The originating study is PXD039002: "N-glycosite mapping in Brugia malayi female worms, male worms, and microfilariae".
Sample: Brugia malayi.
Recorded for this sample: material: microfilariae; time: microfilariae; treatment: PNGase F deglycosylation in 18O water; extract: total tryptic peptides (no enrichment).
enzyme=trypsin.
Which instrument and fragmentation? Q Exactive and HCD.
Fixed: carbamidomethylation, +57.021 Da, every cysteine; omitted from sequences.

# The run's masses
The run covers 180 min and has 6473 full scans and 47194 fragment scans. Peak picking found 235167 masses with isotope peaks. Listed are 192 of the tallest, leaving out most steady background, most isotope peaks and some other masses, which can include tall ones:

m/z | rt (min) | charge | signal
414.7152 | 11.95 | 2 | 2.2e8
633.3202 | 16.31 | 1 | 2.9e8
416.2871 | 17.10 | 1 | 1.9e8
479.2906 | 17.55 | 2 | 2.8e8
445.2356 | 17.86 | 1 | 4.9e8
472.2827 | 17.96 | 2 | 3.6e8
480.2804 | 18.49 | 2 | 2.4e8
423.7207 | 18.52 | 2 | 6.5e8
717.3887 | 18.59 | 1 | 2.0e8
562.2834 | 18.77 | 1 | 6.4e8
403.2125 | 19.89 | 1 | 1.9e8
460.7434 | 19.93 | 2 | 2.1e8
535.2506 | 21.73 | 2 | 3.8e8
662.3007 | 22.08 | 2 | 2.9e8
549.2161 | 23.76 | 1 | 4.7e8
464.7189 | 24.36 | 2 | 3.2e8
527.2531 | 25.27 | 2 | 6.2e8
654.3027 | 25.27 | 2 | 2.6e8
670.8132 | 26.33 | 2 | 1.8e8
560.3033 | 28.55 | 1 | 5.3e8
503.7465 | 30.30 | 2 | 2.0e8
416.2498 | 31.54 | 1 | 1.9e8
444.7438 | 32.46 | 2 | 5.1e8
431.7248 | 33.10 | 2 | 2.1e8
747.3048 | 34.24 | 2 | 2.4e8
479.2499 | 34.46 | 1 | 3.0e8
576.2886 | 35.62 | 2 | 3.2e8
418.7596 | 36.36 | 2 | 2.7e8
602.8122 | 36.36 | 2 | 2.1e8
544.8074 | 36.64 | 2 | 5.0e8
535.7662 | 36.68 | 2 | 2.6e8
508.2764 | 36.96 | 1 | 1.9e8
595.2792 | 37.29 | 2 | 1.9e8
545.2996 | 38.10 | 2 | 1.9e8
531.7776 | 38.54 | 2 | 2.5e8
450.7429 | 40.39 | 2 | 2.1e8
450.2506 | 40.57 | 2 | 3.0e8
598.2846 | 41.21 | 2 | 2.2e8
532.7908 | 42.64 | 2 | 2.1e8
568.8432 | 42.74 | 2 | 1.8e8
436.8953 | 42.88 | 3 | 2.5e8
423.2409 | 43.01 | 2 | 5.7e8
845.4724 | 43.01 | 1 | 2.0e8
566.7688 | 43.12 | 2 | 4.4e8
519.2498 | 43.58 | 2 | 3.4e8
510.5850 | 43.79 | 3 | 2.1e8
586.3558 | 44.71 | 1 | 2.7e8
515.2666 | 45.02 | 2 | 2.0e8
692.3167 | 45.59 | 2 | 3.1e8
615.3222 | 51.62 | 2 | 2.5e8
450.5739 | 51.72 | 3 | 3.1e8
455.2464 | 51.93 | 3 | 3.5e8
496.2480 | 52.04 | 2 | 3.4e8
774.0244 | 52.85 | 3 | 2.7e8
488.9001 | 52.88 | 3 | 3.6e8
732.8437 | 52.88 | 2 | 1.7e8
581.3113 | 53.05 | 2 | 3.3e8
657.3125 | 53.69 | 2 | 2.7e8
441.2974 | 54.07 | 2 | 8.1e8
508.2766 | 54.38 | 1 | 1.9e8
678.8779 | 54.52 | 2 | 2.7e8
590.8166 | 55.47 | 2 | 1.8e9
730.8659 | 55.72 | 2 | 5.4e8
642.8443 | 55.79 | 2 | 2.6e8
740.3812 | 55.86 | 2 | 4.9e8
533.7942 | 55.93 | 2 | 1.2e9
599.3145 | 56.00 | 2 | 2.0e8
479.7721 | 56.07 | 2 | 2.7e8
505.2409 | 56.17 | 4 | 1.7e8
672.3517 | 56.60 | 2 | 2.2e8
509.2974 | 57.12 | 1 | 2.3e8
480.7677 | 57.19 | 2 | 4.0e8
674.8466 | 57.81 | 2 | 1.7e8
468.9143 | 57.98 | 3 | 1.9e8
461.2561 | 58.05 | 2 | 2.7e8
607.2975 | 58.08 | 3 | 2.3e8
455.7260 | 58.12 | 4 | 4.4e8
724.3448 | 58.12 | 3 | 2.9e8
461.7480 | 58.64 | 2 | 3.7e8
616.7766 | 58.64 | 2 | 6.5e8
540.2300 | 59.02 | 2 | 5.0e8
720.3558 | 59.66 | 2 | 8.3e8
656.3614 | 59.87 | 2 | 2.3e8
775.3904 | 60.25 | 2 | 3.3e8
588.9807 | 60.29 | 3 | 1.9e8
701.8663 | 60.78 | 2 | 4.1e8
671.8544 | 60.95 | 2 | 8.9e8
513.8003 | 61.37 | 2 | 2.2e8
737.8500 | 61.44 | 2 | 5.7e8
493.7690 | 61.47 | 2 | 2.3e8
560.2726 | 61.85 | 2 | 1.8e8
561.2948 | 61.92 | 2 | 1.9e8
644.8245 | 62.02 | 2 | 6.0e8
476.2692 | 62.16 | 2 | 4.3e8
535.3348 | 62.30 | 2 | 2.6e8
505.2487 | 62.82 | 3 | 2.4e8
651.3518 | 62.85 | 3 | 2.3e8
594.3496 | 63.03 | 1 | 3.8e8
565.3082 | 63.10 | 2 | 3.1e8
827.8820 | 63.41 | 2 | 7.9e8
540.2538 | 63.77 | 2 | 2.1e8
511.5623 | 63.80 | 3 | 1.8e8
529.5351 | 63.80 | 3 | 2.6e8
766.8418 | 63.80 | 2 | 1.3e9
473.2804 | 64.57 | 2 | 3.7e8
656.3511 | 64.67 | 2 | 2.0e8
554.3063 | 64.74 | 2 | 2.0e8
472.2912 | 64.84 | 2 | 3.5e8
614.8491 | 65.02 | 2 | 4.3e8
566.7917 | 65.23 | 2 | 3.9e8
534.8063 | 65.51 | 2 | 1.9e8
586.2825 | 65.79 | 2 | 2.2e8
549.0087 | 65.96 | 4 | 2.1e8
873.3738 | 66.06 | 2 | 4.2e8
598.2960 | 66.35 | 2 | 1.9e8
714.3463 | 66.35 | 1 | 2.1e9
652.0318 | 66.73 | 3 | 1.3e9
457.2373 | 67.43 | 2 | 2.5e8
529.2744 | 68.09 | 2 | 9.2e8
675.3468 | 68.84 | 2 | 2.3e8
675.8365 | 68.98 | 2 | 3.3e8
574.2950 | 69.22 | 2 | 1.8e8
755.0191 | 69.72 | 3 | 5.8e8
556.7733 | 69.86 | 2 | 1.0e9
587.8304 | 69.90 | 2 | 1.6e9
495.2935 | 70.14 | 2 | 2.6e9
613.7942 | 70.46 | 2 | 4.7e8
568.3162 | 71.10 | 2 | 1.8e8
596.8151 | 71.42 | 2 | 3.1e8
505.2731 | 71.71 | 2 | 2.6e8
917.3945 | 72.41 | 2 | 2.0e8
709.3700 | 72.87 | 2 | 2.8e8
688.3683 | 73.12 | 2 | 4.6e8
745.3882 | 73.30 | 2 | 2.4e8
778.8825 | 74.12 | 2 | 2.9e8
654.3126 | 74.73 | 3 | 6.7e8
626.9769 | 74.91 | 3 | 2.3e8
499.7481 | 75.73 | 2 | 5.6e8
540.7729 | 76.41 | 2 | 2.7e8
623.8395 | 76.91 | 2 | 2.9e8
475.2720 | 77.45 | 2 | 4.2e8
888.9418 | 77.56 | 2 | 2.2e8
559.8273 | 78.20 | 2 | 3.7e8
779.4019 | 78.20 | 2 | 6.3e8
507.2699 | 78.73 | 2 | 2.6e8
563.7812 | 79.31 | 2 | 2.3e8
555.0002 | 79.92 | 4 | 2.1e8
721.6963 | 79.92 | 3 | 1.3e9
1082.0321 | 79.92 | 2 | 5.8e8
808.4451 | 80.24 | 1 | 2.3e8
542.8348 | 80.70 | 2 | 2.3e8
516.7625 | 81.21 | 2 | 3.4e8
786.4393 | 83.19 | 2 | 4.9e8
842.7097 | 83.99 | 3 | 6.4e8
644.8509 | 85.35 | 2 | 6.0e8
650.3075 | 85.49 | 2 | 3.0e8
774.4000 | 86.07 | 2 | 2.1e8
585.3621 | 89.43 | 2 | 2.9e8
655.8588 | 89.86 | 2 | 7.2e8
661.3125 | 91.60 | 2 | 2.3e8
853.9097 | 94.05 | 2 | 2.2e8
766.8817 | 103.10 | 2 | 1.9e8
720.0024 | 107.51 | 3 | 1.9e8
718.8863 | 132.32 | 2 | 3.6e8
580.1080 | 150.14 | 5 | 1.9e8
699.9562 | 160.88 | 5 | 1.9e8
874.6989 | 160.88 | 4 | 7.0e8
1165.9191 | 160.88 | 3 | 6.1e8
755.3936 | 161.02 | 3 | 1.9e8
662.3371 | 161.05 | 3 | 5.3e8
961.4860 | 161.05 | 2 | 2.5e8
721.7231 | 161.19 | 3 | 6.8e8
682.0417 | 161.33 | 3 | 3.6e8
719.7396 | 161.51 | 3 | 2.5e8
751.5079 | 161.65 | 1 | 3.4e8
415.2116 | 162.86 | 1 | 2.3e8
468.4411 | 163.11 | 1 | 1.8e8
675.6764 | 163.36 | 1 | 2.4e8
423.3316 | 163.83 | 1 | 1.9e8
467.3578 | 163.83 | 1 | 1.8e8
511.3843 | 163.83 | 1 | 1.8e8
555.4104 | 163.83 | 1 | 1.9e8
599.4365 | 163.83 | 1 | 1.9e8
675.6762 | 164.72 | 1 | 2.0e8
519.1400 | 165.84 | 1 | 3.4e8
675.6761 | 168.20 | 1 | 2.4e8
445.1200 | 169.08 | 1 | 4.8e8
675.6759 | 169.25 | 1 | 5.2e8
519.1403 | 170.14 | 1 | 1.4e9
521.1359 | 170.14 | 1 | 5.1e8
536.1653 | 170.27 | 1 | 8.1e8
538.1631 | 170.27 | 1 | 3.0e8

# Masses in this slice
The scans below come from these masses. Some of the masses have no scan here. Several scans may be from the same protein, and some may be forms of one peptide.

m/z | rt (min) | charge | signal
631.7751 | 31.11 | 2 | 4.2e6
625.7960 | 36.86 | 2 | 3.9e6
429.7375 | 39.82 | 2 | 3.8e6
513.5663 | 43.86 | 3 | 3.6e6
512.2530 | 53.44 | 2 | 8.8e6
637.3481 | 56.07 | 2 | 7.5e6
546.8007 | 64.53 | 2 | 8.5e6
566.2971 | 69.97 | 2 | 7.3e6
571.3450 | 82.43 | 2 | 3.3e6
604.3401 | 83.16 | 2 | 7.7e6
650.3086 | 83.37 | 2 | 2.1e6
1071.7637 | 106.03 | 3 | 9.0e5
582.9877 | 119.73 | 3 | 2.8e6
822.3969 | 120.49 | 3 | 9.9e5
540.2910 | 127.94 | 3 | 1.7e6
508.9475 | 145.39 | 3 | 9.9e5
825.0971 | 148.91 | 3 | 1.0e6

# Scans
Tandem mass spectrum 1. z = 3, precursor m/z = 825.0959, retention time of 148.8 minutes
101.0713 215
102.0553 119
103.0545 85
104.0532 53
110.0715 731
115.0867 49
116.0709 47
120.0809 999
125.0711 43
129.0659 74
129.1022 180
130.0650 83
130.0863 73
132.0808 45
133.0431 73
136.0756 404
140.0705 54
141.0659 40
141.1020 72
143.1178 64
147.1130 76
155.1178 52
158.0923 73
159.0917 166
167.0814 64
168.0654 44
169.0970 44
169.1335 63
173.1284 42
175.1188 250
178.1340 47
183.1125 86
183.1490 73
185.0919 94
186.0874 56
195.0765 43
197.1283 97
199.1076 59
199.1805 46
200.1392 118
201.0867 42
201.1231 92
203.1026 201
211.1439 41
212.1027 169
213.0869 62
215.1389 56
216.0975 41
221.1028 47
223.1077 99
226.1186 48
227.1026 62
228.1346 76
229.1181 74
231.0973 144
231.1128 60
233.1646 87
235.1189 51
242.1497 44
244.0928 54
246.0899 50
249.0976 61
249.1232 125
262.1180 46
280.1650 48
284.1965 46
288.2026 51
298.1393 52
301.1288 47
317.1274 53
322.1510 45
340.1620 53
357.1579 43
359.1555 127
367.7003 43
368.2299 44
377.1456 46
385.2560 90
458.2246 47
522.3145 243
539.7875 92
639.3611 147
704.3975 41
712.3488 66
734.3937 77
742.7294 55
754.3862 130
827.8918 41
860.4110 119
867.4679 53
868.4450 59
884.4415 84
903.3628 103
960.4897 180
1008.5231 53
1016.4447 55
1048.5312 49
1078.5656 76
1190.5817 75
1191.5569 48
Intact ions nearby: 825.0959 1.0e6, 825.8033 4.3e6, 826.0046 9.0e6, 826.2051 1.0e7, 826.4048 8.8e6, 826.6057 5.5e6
First choice: TEQVMNALLGLITEPEPDHPLR (90%)
Fragment matches: 175.12: y1 +R, 288.20: y2 +L, 385.26: y3 +P, 522.31: y4 +H, 734.39: y6 +PD, 367.70: y6^2, 960.49: y8 +PE, 1190.58: y10 +TE, 1008.52: y18^2, 231.10: b2 +TE, 359.16: b3 +Q, 458.22: b4 +V, 158.09: y1-17, 368.23: y3-17, 213.09: b2-18, 203.10: a2, 284.20: int. LLG, 317.13: int. MNA, 101.07: imm Q, 102.06: imm E, 104.05: imm M, 110.07: imm H
Apparently also in the isolation window: LDQHYMDIFNDPNIDGFFLR [z=3] - 229.12: b2, 639.36: y5, 754.39: y6, 867.47: y7, 903.36: b7, 1016.44: b8, 1078.57: y9

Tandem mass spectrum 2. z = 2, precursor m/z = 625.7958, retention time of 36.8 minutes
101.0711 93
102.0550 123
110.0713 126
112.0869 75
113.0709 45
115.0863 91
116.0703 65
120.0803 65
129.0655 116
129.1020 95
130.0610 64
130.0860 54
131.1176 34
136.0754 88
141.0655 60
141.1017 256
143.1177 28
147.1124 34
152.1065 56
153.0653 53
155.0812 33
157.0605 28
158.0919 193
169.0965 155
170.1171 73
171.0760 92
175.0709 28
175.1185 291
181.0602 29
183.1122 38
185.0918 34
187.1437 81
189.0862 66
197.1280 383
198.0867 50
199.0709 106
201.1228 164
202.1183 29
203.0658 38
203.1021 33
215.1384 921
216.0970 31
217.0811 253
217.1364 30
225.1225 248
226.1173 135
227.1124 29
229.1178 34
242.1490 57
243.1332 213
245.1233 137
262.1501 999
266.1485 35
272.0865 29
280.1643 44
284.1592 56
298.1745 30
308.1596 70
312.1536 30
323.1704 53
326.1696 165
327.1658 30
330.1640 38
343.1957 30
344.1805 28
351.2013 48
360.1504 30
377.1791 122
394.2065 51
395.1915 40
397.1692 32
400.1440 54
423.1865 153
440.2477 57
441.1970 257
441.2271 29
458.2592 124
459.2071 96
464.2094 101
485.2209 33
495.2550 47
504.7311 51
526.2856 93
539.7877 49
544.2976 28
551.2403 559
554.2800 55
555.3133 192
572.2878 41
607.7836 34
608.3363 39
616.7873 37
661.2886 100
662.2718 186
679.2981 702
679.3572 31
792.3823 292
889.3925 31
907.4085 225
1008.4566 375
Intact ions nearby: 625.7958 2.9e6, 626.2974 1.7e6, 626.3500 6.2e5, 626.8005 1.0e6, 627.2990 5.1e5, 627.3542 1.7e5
First choice: ELTDIQSSDSR (99%)
Fragment matches: 175.12: y1 +R, 262.15: y2 +S, 377.18: y3 +D, 464.21: y4 +S, 551.24: y5 +S, 679.30: y6 +Q, 792.38: y7 +I, 907.41: y8 +D, 1008.46: y9 +T, 504.73: y9^2, 243.13: b2 +EL, 344.18: b3 +T, 459.21: b4 +D, 572.29: b5 +I, 158.09: y1-17, 245.12: y2-17, 360.15: y3-17, 661.29: y6-18, 662.27: y6-17, 889.39: y8-18, 225.12: b2-18, 326.17: b3-18, 441.20: b4-18, 554.28: b5-18, 102.06: a1, 215.14: a2, 544.30: a5, 616.79: parent-18^2, 157.06: int. SS-18, 175.07: int. SS, 189.09: int. TD-28, 198.09: int. QS-18, 199.07: int. TD-18, 201.12: int. DI-28, 203.07: int. SD, 216.10: int. QS, 217.08: int. TD, 229.12: int. DI, 242.15: int. IQ, 312.15: int. LTD-18, 330.16: int. LTD, 101.07: imm Q, 112.09: imm R-17

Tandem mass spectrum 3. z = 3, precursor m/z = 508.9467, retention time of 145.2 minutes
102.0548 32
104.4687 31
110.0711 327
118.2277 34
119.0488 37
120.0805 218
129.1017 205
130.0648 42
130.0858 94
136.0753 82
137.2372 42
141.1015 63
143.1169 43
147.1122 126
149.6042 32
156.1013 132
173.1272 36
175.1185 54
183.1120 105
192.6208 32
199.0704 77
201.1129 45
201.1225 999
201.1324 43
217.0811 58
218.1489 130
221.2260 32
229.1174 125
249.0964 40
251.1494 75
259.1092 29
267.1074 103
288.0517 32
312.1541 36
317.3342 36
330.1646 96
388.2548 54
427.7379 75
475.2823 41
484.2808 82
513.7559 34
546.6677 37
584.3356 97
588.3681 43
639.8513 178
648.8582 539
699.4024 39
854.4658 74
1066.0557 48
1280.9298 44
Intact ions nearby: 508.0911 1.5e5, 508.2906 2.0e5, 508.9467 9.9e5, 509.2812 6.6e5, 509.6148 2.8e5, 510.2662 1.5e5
First choice: DIESLLHEISGIAK (99%)
Fragment matches: 147.11: y1 +K, 218.15: y2 +A, 388.25: y4 +GI, 475.28: y5 +S, 588.37: y6 +I, 854.47: y8 +HE, 427.74: y8^2, 484.28: y9^2 +L, 584.34: y11^2 +SL, 648.86: y12^2 +E, 229.12: b2 +DI, 129.10: y1-18, 130.09: y1-17, 699.40: y7-18, 639.85: y12-18^2, 201.12: a2, 330.16: a3, 199.07: int. ES-18, 217.08: int. ES, 249.10: int. HE-18, 251.15: int. LH, 267.11: int. HE, 102.05: imm E, 110.07: imm H

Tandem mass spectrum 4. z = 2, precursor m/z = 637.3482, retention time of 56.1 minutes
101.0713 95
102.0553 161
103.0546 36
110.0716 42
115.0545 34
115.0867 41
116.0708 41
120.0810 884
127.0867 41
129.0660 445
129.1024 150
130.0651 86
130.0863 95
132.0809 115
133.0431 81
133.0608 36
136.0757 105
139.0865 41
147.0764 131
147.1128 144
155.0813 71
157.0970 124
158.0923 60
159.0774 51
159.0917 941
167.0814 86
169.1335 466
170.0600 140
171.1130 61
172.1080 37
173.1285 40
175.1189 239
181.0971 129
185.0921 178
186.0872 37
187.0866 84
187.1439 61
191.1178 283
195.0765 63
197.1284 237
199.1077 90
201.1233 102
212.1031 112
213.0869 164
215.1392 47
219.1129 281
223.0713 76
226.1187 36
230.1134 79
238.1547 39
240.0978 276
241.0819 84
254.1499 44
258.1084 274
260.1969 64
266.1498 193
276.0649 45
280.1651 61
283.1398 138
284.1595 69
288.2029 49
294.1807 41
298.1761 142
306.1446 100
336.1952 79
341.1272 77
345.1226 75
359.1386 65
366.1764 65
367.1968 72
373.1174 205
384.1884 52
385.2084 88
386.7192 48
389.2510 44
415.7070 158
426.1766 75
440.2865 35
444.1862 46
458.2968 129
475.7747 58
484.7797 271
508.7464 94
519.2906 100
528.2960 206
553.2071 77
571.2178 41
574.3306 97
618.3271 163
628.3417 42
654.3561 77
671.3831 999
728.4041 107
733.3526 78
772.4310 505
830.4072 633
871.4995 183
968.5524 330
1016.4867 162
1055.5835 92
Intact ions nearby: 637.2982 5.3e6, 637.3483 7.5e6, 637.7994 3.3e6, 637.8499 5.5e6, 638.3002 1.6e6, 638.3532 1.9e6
First choice: FASPVTPGQTLR (99%)
Fragment matches: 175.12: y1 +R, 288.20: y2 +L, 389.25: y3 +T, 574.33: y5 +GQ, 671.38: y6 +P, 336.20: y6^2, 772.43: y7 +T, 386.72: y7^2, 871.50: y8 +V, 968.55: y9 +P, 484.78: y9^2, 1055.58: y10 +S, 528.30: y10^2, 219.11: b2 +FA, 306.14: b3 +S, 158.09: y1-17, 654.36: y6-17, 475.77: y9-18^2, 519.29: y10-18^2, 191.12: a2, 628.34: parent-18^2, 266.15: int. SPV-18, 280.17: int. PVT-18, 283.14: int. PGQ, 284.16: int. SPV, 298.18: int. PVT, 384.19: int. TPGQ, 385.21: int. SPVT, 101.07: imm Q, 120.08: imm F

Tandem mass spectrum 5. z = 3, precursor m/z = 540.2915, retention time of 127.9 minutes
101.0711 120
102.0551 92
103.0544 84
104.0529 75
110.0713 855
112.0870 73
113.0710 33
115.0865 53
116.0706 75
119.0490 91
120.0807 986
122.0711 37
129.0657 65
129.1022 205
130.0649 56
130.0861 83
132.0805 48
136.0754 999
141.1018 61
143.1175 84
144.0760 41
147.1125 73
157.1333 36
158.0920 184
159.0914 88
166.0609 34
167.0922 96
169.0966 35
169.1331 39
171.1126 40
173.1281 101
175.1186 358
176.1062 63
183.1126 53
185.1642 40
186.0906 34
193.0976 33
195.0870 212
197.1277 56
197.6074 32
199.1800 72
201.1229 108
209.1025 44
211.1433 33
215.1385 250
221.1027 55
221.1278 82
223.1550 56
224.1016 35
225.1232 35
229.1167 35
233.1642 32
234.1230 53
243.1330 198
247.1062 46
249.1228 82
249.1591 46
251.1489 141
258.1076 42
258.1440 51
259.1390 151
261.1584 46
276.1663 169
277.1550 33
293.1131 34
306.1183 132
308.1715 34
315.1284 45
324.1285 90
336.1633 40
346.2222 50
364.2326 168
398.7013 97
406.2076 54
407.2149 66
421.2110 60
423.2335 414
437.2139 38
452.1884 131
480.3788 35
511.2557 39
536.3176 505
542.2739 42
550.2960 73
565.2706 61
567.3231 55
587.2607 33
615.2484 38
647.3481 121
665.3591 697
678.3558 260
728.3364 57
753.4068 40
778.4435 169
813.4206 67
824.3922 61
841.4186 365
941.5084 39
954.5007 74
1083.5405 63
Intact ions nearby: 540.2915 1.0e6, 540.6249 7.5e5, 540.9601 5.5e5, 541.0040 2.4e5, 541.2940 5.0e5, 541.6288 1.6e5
First choice: ILHGEQYLELFTR (95%)
Fragment matches: 175.12: y1 +R, 276.17: y2 +T, 423.23: y3 +F, 536.32: y4 +L, 665.36: y5 +E, 778.44: y6 +L, 941.51: y7 +Y, 364.23: b3 +ILH, 550.30: b5 +GE, 678.36: b6 +Q, 841.42: b7 +Y, 421.21: b7^2, 954.50: b8 +L, 1083.54: b9 +E, 542.27: b9^2, 158.09: y1-17, 259.14: y2-17, 406.21: y3-17, 647.35: y5-18, 346.22: b3-18, 824.39: b7-17, 199.18: a2, 813.42: a7, 167.09: int. HG-28, 195.09: int. HG, 215.14: int. LE-28, 221.13: int. FT-28, 223.16: int. LH-28, 225.12: int. LE-18, 233.16: int. LF-28, 243.13: int. LE, 249.12: int. FT, 249.16: int. YL-28, 251.15: int. LH, 258.11: int. EQ, 261.16: int. LF, 277.16: int. YL, 306.12: int. HGE-18, 308.17: int. LHG, 315.13: int. GEQ, 324.13: int. HGE, 437.21: int. LHGE, 452.19: int. HGEQ, 101.07: imm Q, 102.06: imm E, 110.07: imm H, 112.09: imm R-17, 120.08: imm F, 136.08: imm Y

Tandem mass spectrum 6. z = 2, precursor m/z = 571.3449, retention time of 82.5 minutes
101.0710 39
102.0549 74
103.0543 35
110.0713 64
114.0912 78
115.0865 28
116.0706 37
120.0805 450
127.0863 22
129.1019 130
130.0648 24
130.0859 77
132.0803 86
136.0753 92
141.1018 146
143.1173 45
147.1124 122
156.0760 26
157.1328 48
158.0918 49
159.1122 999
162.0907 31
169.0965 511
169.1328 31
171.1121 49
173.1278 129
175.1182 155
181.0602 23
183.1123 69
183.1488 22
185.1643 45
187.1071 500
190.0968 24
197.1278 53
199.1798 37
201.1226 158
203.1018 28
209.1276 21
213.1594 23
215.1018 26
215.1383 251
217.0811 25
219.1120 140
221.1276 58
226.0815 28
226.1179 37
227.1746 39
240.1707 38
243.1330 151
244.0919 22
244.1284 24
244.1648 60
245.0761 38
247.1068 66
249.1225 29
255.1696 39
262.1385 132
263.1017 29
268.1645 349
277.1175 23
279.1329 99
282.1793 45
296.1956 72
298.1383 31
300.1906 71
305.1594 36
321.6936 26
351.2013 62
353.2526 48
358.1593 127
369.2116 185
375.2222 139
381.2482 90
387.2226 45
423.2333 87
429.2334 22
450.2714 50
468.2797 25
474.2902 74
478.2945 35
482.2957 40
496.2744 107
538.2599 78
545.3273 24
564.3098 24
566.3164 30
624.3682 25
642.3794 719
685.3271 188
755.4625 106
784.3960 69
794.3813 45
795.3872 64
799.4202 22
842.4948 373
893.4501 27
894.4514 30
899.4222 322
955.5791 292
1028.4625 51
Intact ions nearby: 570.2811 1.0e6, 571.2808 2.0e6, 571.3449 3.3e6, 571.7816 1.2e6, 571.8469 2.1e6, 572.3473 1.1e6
First choice: SVISIPAVLDK (99%)
Fragment matches: 147.11: y1 +K, 262.14: y2 +D, 375.22: y3 +L, 474.29: y4 +V, 545.33: y5 +A, 642.38: y6 +P, 321.69: y6^2, 755.46: y7 +I, 842.49: y8 +S, 955.58: y9 +I, 478.29: y9^2, 187.11: b2 +SV, 300.19: b3 +I, 387.22: b4 +S, 129.10: y1-18, 130.09: y1-17, 244.13: y2-18, 624.37: y6-18, 169.10: b2-18, 282.18: b3-18, 369.21: b4-18, 482.30: b5-18, 159.11: a2, 143.12: int. AV-28, 171.11: int. AV, 173.13: int. IS-28, 183.11: int. IS-18, 185.16: int. VI-28, 201.12: int. IS, 213.16: int. VI, 268.16: int. PAV, 381.25: int. IPAV, 496.27: int. PAVLD

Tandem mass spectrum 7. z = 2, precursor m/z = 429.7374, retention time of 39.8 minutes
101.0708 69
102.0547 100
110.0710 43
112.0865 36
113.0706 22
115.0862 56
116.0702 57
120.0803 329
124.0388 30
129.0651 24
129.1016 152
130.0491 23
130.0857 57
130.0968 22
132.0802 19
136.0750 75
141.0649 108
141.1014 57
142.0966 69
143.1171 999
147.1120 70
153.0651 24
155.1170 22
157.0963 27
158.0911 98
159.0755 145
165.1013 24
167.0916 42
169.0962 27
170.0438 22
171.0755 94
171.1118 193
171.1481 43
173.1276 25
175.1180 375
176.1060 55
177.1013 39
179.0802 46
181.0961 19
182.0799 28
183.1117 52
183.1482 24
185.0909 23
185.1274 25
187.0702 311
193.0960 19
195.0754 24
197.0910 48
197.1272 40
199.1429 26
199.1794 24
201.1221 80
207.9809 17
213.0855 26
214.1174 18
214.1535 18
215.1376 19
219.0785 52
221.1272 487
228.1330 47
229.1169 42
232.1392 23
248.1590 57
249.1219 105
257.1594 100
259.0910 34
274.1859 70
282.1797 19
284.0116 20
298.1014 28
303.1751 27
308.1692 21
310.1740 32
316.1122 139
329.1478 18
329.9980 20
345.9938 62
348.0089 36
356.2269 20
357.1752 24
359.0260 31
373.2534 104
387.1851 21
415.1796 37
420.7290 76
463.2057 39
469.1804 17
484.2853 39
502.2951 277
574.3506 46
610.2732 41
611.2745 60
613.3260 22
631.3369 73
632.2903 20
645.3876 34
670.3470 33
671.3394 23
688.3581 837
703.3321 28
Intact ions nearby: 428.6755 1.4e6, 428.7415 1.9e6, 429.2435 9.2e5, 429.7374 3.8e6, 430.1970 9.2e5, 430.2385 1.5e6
First choice: GLGEEVVR (99%)
Fragment matches: 175.12: y1 +R, 274.19: y2 +V, 373.25: y3 +V, 502.30: y4 +E, 631.34: y5 +E, 688.36: y6 +G, 171.11: b2 +GL, 228.13: b3 +G, 357.18: b4 +E, 158.09: y1-17, 257.16: y2-17, 356.23: y3-17, 484.29: y4-18, 613.33: y5-18, 670.35: y6-18, 143.12: a2, 420.73: parent-18^2, 159.08: int. GE-28, 171.15: int. VV-28, 187.07: int. GE, 199.14: int. VV, 201.12: int. EV-28, 229.12: int. EV, 259.09: int. EE, 298.10: int. GEE-18, 316.11: int. GEE, 415.18: int. GEEV, 102.05: imm E, 112.09: imm R-17

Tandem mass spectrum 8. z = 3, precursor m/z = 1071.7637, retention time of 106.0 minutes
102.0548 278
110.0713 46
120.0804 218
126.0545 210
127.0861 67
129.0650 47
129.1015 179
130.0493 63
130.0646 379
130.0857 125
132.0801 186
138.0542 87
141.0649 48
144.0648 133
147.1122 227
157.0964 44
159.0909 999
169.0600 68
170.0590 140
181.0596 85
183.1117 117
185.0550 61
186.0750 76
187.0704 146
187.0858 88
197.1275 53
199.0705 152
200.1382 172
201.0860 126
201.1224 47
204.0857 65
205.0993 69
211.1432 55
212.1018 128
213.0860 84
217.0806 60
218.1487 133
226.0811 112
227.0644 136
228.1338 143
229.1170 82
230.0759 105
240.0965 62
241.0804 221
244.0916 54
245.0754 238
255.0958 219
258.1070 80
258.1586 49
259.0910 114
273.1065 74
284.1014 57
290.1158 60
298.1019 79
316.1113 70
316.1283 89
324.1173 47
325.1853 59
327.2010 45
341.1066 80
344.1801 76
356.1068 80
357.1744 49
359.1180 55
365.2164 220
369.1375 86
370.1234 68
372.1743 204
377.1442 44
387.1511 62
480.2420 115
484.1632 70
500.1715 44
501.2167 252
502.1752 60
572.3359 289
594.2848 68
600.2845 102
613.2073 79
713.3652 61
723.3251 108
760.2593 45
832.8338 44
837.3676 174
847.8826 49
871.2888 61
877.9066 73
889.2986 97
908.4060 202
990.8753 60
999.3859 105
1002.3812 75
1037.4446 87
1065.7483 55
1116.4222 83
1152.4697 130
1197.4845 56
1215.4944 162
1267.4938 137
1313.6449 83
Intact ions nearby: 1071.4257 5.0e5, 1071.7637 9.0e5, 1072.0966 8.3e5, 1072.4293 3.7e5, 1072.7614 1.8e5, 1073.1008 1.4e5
First choice: EGAEDEEELNVWEDNWDDEANENDFAK isolated at M+1 (99%)
Fragment matches: 147.11: y1 +K, 218.15: y2 +A, 365.22: y3 +F, 183.11: y3^2, 480.24: y4 +D, 594.28: y5 +N, 723.33: y6 +E, 837.37: y7 +N, 908.41: y8 +A, 1037.44: y9 +E, 1152.47: y10 +D, 1267.49: y11 +D, 999.39: y16^2, 187.07: b2 +EG, 258.11: b3 +A, 387.15: b4 +E, 502.18: b5 +D, 760.26: b7 +EE, 889.30: b8 +E, 1002.38: b9 +L, 1116.42: b10 +N, 1215.49: b11 +V, 129.10: y1-18, 130.09: y1-17, 200.14: y2-18, 201.12: y2-17, 990.88: y16-17^2, 169.06: b2-18, 240.10: b3-18, 369.14: b4-18, 484.16: b5-18, 613.21: b6-18, 871.29: b8-18, 1197.48: b11-18, 102.05: a1, 1065.75: parent-17^3, 129.07: int. GA, 201.09: int. AE, 217.08: int. ED-28, 226.08: int. NE-18, 227.06: int. ED-18, 228.13: int. LN, 230.08: int. DN, 241.08: int. EE-18, 244.09: int. NE, 245.08: int. ED, 259.09: int. EE, 298.10: int. AED-18, 316.11: int. AED, 316.13: int. WE, 327.20: int. LNV, 341.11: int. EDN-18, 357.17: int. ELN, 359.12: int. EDN, 372.17: int. EEL, 377.14: int. NDF, 501.22: int. EEEL, 120.08: imm F, 159.09: imm W

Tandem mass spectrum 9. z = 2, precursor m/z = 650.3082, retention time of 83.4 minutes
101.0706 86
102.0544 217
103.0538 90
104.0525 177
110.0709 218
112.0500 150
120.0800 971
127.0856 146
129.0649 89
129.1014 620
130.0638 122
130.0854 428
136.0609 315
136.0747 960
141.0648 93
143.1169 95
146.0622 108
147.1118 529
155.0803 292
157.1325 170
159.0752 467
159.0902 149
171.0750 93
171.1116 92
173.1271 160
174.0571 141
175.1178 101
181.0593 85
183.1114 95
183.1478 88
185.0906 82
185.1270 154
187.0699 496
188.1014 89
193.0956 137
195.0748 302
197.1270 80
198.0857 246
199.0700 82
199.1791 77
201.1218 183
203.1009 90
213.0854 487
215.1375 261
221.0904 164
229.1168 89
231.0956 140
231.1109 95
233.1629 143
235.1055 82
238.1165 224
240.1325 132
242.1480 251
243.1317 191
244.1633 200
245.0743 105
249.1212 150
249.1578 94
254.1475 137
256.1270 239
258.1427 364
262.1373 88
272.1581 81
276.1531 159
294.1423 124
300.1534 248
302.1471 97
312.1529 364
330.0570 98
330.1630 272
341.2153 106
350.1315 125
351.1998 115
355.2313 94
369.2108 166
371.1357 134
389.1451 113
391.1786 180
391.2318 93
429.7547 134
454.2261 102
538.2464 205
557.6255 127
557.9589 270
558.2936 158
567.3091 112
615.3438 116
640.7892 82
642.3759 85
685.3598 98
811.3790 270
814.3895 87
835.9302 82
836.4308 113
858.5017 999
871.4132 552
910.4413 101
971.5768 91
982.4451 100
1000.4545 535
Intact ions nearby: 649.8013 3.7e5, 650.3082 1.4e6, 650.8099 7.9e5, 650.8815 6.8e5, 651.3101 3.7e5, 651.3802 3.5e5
First choice: DAIEGYLFDEK (99%)
Fragment matches: 147.11: y1 +K, 276.15: y2 +E, 391.18: y3 +D, 538.25: y4 +F, 814.39: y6 +YL, 871.41: y7 +G, 1000.45: y8 +E, 187.07: b2 +DA, 300.15: b3 +I, 129.10: y1-18, 130.09: y1-17, 258.14: y2-18, 982.45: y8-18, 159.08: a2, 272.16: a3, 350.13: int. EGY, 102.05: imm E, 120.08: imm F, 136.07: imm Y

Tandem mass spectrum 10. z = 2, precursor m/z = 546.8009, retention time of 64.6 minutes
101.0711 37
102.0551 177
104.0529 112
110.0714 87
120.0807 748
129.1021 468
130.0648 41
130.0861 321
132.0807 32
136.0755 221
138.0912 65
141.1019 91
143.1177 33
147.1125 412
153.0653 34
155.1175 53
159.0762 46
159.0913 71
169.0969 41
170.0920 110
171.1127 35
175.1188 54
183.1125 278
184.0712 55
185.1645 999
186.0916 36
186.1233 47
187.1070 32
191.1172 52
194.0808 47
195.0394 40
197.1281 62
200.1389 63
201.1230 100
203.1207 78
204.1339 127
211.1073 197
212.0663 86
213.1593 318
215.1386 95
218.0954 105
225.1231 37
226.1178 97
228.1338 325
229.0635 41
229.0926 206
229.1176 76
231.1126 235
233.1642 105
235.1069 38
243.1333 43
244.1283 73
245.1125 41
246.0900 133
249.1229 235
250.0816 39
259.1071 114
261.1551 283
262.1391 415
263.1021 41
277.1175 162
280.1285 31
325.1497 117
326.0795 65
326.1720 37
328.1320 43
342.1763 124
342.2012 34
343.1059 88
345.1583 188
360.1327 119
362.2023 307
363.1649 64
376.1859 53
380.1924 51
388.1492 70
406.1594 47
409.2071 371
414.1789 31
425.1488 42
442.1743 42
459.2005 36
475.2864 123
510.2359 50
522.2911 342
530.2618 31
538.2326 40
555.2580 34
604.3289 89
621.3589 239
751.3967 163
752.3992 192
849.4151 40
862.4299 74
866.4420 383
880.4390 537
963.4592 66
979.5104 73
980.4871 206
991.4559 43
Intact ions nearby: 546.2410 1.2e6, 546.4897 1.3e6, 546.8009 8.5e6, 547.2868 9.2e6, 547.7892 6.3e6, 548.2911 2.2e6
First choice: LVEFELTGGK (99%)
Fragment matches: 147.11: y1 +K, 204.13: y2 +G, 261.16: y3 +G, 362.20: y4 +T, 475.29: y5 +L, 604.33: y6 +E, 751.40: y7 +F, 880.44: y8 +E, 979.51: y9 +V, 213.16: b2 +LV, 342.20: b3 +E, 129.10: y1-18, 130.09: y1-17, 186.12: y2-18, 187.11: y2-17, 244.13: y3-17, 862.43: y8-18, 185.16: a2, 376.19: int. VEF, 388.15: int. EFE-18, 406.16: int. EFE, 102.06: imm E, 120.08: imm F
Apparently also in the isolation window: LNNMVLFDK [z=2] - 228.13: b2, 262.14: y2, 342.18: b3, 409.21: y3, 522.29: y4, 621.36: y5, 752.40: y6, 866.44: y7, 980.49: y8

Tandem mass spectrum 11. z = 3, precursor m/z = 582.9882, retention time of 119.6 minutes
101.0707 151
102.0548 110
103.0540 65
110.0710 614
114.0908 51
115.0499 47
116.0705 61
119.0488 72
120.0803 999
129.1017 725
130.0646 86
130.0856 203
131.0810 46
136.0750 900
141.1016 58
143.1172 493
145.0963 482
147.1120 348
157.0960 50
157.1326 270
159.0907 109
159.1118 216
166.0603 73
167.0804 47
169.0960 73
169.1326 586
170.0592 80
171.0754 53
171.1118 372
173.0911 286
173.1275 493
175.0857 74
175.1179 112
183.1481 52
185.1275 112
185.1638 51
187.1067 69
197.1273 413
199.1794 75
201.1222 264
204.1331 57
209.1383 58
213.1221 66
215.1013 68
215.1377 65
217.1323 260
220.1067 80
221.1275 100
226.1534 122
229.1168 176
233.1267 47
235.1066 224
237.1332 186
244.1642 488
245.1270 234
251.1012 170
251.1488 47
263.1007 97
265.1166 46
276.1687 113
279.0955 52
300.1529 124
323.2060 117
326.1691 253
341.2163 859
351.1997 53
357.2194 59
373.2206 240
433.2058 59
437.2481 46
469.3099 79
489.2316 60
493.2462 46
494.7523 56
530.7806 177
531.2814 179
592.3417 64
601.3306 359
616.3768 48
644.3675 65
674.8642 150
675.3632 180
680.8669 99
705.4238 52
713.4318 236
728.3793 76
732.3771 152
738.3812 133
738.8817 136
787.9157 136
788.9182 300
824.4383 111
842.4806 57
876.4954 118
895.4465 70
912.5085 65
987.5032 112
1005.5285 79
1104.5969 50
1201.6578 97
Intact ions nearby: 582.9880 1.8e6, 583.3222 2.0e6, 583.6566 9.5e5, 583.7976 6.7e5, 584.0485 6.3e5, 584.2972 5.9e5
First choice: VAIDFPVEYPFKPPK (99%)
Fragment matches: 147.11: y1 +K, 244.16: y2 +P, 341.22: y3 +P, 469.31: y4 +K, 616.38: y5 +F, 713.43: y6 +P, 357.22: y6^2, 876.50: y7 +Y, 1005.53: y8 +E, 1104.60: y9 +V, 1201.66: y10 +P, 601.33: y10^2, 674.86: y11^2 +F, 732.38: y12^2 +D, 788.92: y13^2 +I, 824.44: y14^2 +A, 171.11: b2 +VA, 129.10: y1-18, 130.09: y1-17, 226.15: y2-18, 323.21: y3-18, 494.75: y8-17^2, 143.12: a2, 300.15: int. AID, 326.17: int. PVE, 373.22: int. PFK, 489.23: int. PVEY, 102.05: imm E, 120.08: imm F, 136.08: imm Y, 675.36: y11^2+i

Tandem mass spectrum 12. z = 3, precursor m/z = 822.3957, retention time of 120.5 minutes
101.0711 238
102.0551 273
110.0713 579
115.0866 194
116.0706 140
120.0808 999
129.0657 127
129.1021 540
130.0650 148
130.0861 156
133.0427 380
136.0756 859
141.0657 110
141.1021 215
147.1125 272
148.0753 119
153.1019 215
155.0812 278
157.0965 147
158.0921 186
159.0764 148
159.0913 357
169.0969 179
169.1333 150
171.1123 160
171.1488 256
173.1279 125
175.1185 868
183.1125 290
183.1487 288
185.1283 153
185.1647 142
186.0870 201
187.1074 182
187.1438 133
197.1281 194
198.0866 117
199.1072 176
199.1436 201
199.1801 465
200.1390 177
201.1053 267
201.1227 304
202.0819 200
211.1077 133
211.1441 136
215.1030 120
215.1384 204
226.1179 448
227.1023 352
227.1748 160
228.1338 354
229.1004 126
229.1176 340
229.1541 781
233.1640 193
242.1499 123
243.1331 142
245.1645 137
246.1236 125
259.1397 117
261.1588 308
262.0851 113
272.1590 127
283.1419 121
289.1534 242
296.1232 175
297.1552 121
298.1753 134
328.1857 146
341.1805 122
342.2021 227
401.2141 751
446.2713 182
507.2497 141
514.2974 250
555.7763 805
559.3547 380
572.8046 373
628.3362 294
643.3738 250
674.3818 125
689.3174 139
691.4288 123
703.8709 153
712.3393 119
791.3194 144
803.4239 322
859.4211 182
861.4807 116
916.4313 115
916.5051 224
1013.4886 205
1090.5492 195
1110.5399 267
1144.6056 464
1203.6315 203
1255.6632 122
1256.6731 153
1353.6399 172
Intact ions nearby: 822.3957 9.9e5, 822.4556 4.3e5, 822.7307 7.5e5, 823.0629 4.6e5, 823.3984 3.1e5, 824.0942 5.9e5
First choice: VVECTSDVLTGCPMLEDLGITR (90%)
Fragment matches: 175.12: y1 +R, 446.27: y4 +GIT, 559.35: y5 +L, 674.38: y6 +D, 803.42: y7 +E, 916.51: y8 +L, 1144.61: y10 +PM, 572.80: y10^2, 199.14: b2 +VV, 328.19: b3 +E, 791.32: b7, 158.09: y1-17, 259.14: y2-17, 171.15: a2, 102.06: imm E, 133.04: imm C(cam)
Apparently also in the isolation window: LLDVLDNSFIIPER [z=2] - 227.17: b2, 342.20: b3, 401.21: y3, 514.30: y4, 861.48: y7, 1090.55: y9, 1203.63: y10

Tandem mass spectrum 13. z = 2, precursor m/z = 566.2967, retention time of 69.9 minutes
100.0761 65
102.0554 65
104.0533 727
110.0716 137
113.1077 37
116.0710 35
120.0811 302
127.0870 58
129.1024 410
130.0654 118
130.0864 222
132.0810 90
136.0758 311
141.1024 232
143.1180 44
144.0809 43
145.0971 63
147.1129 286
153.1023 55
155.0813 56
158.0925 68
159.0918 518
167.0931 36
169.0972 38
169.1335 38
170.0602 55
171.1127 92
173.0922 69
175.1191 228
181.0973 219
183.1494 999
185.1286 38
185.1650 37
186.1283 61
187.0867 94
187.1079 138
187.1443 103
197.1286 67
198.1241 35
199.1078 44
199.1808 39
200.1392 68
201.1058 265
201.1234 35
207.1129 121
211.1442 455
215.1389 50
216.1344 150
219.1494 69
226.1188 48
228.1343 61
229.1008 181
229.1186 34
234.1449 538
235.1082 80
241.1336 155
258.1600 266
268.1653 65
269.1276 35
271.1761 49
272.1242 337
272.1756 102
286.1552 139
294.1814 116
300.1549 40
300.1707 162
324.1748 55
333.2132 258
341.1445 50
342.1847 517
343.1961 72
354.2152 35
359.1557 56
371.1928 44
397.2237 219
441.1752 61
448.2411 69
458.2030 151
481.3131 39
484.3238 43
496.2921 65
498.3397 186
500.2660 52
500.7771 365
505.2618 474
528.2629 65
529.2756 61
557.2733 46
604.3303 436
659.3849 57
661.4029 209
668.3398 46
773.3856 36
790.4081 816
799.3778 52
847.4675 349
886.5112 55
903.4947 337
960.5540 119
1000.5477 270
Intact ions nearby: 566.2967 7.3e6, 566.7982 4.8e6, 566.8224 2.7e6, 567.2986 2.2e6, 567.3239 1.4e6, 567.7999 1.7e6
First choice: MPIWVGDVSK (99%)
Fragment matches: 147.11: y1 +K, 234.14: y2 +S, 333.21: y3 +V, 448.24: y4 +D, 505.26: y5 +G, 604.33: y6 +V, 790.41: y7 +W, 903.49: y8 +I, 1000.55: y9 +P, 500.78: y9^2, 229.10: b2 +MP, 342.18: b3 +I, 528.26: b4 +W, 799.38: b7 +VGD, 129.10: y1-18, 130.09: y1-17, 216.13: y2-18, 773.39: y7-17, 324.17: b3-18, 201.11: a2, 500.27: a4, 169.10: int. VS-18, 183.15: int. PI-28, 187.11: int. VS, 211.14: int. PI, 258.16: int. WV-28, 272.12: int. VGD, 272.18: int. IW-28, 286.16: int. WV, 300.17: int. IW, 359.16: int. GDVS, 371.19: int. VGDV, 397.22: int. PIW, 458.20: int. WVGD, 496.29: int. PIWV, 668.34: int. PIWVGD, 104.05: imm M, 159.09: imm W

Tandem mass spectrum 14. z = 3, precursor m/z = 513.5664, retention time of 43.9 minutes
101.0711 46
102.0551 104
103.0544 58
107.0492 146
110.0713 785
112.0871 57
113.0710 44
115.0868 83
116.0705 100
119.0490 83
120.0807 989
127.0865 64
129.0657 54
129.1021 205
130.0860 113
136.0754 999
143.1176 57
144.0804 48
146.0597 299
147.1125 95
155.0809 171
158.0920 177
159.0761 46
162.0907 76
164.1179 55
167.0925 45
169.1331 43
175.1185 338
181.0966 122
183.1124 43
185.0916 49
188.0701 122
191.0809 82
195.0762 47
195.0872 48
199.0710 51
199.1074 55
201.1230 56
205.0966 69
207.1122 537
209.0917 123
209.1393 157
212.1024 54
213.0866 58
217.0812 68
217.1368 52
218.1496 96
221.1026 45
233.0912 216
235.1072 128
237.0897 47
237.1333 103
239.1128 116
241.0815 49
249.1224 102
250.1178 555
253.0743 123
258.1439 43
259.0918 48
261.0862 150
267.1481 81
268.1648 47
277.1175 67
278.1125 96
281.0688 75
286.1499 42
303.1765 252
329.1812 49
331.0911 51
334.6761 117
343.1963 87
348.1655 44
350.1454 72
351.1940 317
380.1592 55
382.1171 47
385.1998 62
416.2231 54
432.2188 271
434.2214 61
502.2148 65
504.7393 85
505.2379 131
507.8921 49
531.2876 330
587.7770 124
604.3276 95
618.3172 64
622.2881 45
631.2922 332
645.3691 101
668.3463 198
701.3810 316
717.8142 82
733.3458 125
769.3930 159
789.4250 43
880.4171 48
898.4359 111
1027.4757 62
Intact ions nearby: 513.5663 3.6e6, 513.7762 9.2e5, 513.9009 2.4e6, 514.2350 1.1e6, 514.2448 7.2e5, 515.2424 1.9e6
First choice: NYSFEETHVEGAR (99%)
Fragment matches: 175.12: y1 +R, 303.18: y3 +GA, 432.22: y4 +E, 531.29: y5 +V, 668.35: y6 +H, 334.68: y6^2, 769.39: y7 +T, 385.20: y7^2, 898.44: y8 +E, 1027.48: y9 +E, 587.78: y10^2 +F, 631.29: y11^2 +S, 278.11: b2 +NY, 158.09: y1-17, 286.15: y3-17, 880.42: y8-18, 505.24: y9-18^2, 622.29: y11-18^2, 261.09: b2-17, 250.12: a2, 507.89: parent-17^3, 101.07: int. GA-28, 129.07: int. GA, 207.11: int. SF-28, 209.14: int. HV-28, 221.10: int. TH-18, 235.11: int. SF, 237.13: int. HV, 239.11: int. TH, 241.08: int. EE-18, 249.12: int. FE-28, 259.09: int. EE, 277.12: int. FE, 102.06: imm E, 110.07: imm H, 112.09: imm R-17, 120.08: imm F, 136.08: imm Y

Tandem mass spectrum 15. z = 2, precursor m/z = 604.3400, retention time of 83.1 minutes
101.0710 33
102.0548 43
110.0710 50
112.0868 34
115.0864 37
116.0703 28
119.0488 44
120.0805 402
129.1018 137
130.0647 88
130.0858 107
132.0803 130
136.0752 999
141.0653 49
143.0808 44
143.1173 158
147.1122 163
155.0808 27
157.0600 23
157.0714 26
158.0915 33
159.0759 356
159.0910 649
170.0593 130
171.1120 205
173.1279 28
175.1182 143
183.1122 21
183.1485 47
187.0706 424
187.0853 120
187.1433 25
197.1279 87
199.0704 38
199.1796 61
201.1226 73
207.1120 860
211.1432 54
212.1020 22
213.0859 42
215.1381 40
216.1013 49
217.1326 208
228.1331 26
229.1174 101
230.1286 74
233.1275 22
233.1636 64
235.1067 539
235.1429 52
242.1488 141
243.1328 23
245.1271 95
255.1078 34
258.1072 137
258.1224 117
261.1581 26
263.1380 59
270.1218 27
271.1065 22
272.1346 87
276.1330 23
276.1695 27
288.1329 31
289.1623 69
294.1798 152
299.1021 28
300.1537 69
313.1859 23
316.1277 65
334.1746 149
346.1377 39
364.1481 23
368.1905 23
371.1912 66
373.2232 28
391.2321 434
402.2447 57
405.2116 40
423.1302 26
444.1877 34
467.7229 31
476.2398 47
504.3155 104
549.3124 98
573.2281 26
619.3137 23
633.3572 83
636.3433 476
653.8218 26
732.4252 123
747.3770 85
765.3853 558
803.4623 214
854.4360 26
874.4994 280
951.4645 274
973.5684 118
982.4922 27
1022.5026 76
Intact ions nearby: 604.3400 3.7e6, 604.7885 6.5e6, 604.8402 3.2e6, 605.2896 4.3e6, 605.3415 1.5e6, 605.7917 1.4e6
First choice: AYVAAVELPFK (99%)
Fragment matches: 147.11: y1 +K, 294.18: y2 +F, 391.23: y3 +P, 504.32: y4 +L, 633.36: y5 +E, 732.43: y6 +V, 803.46: y7 +A, 874.50: y8 +A, 973.57: y9 +V, 235.11: b2 +AY, 334.17: b3 +V, 405.21: b4 +A, 129.10: y1-18, 130.09: y1-17, 276.17: y2-18, 373.22: y3-18, 207.11: a2, 242.15: int. VAA, 300.15: int. AVE, 371.19: int. AAVE, 102.05: imm E, 120.08: imm F, 136.08: imm Y
Apparently also in the isolation window: DAAWESFINR [z=2] - 175.12: y1, 187.07: b2, 258.11: b3, 289.16: y2, 402.24: y3, 444.19: b4, 549.31: y4, 573.23: b5, 636.34: y5, 765.39: y6, 951.46: y7, 1022.50: y8

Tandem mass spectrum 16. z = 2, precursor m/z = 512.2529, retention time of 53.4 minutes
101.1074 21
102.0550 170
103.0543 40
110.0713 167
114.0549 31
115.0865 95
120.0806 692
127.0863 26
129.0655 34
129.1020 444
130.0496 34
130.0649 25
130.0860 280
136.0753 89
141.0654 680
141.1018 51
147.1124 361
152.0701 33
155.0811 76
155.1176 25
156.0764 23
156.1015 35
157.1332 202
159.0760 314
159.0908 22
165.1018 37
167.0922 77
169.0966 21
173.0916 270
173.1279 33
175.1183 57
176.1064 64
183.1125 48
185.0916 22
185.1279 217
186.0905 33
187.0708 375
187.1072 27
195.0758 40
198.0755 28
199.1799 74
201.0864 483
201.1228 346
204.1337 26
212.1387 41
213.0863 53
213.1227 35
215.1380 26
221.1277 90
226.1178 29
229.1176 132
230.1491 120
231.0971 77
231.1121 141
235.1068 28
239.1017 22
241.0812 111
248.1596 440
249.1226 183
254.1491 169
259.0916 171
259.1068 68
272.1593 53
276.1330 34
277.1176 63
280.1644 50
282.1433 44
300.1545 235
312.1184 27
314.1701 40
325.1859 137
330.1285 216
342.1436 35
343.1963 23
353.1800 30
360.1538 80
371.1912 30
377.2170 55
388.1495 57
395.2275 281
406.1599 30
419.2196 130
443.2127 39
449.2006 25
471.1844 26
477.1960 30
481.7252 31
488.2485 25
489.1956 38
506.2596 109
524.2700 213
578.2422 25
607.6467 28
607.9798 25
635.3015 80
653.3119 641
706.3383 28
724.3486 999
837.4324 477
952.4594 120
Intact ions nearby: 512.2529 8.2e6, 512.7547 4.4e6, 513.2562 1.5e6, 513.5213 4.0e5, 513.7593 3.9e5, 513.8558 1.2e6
First choice: ADLAEEFTK (99%)
Fragment matches: 147.11: y1 +K, 248.16: y2 +T, 395.23: y3 +F, 524.27: y4 +E, 653.31: y5 +E, 724.35: y6 +A, 837.43: y7 +L, 419.22: y7^2, 952.46: y8 +D, 187.07: b2 +AD, 300.15: b3 +L, 371.19: b4 +A, 129.10: y1-18, 130.09: y1-17, 230.15: y2-18, 377.22: y3-18, 506.26: y4-18, 635.30: y5-18, 706.34: y6-18, 282.14: b3-18, 353.18: b4-18, 159.08: a2, 272.16: a3, 343.20: a4, 157.13: int. LA-28, 173.09: int. AE-28, 185.13: int. LA, 201.09: int. AE, 201.12: int. DL-28, 221.13: int. FT-28, 229.12: int. DL, 231.10: int. EE-28, 231.11: int. FT-18, 241.08: int. EE-18, 249.12: int. FT, 259.09: int. EE, 259.11: int. EF-18, 277.12: int. EF, 312.12: int. AEE-18, 314.17: int. LAE, 330.13: int. AEE, 388.15: int. EEF-18, 406.16: int. EEF, 443.21: int. LAEE, 477.20: int. AEEF, 101.11: imm K, 102.06: imm E, 120.08: imm F

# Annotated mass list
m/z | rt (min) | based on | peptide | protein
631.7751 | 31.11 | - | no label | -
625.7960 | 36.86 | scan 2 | ELTDIQSSDSR | E2 ubiquitin-conjugating enzyme (A0A8L7T8Z8)
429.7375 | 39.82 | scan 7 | GLGEEVVR | NADH dehydrogenase [ubiquinone] 1 alpha subcomplex subunit 9, mitochondrial (A0A5S6PTF6)
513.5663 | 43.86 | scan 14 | NYSFEETHVEGAR | NADH dehydrogenase [ubiquinone] 1 alpha subcomplex subunit 9, mitochondrial (A0A5S6PTF6)
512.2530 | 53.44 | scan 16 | ADLAEEFTK | E2 ubiquitin-conjugating enzyme (A0A8L7T8Z8)
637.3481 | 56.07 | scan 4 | FASPVTPGQTLR | bma-maoc-1
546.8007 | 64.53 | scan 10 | LVEFELTGGK | NADH dehydrogenase [ubiquinone] 1 alpha subcomplex subunit 9, mitochondrial (A0A5S6PTF6)
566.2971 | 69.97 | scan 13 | MPIWVGDVSK | NADH dehydrogenase [ubiquinone] 1 alpha subcomplex subunit 9, mitochondrial (A0A5S6PTF6)
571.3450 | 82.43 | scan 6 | SVISIPAVLDK | bma-maoc-1
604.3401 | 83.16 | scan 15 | AYVAAVELPFK | NADH dehydrogenase [ubiquinone] 1 alpha subcomplex subunit 9, mitochondrial (A0A5S6PTF6)
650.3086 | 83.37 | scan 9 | DAIEGYLFDEK | Bma-emb-5
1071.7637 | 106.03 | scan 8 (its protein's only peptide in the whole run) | EGAEDEEELNVWEDNWDDEANENDFAK isolated at M+1 | Bma-dss-1 (rests on one peptide)
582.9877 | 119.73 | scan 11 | VAIDFPVEYPFKPPK | E2 ubiquitin-conjugating enzyme (A0A8L7T8Z8)
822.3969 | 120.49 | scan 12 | VVECTSDVLTGCPMLEDLGITR | NADH dehydrogenase [ubiquinone] 1 alpha subcomplex subunit 9, mitochondrial (A0A5S6PTF6)
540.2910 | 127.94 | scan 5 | ILHGEQYLELFTR | bma-maoc-1
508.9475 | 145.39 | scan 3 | DIESLLHEISGIAK | Bma-emb-5
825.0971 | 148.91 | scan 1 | TEQVMNALLGLITEPEPDHPLR | E2 ubiquitin-conjugating enzyme (A0A8L7T8Z8)

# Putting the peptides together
- Scans 1, 2, 11 and 16: 4 peptides of E2 ubiquitin-conjugating enzyme (A0A8L7T8Z8). These scans cover residues 11-21, 54-68 and 102-132 of its 156 residues.
- Scans 3 and 9: 2 peptides of Suppressor of Ty 6 homolog (Bma-emb-5, A0A4E9F7P9). These scans cover residues 846-859 and 1421-1431 of its 1504 residues.
- Scans 4, 5 and 6: 3 peptides of BMA-MAOC-1 (bma-maoc-1, A0A0J9XM38). These scans cover residues 79-91, 100-110 and 241-252 of its 309 residues.
- Scans 7, 10, 12, 13, 14 and 15: 6 peptides of NADH dehydrogenase [ubiquinone] 1 alpha subcomplex subunit 9, mitochondrial (Bm1_11415, A0A5S6PTF6). These scans cover residues 143-155, 197-204, 254-263, 322-332 and 347-378 of its 427 residues.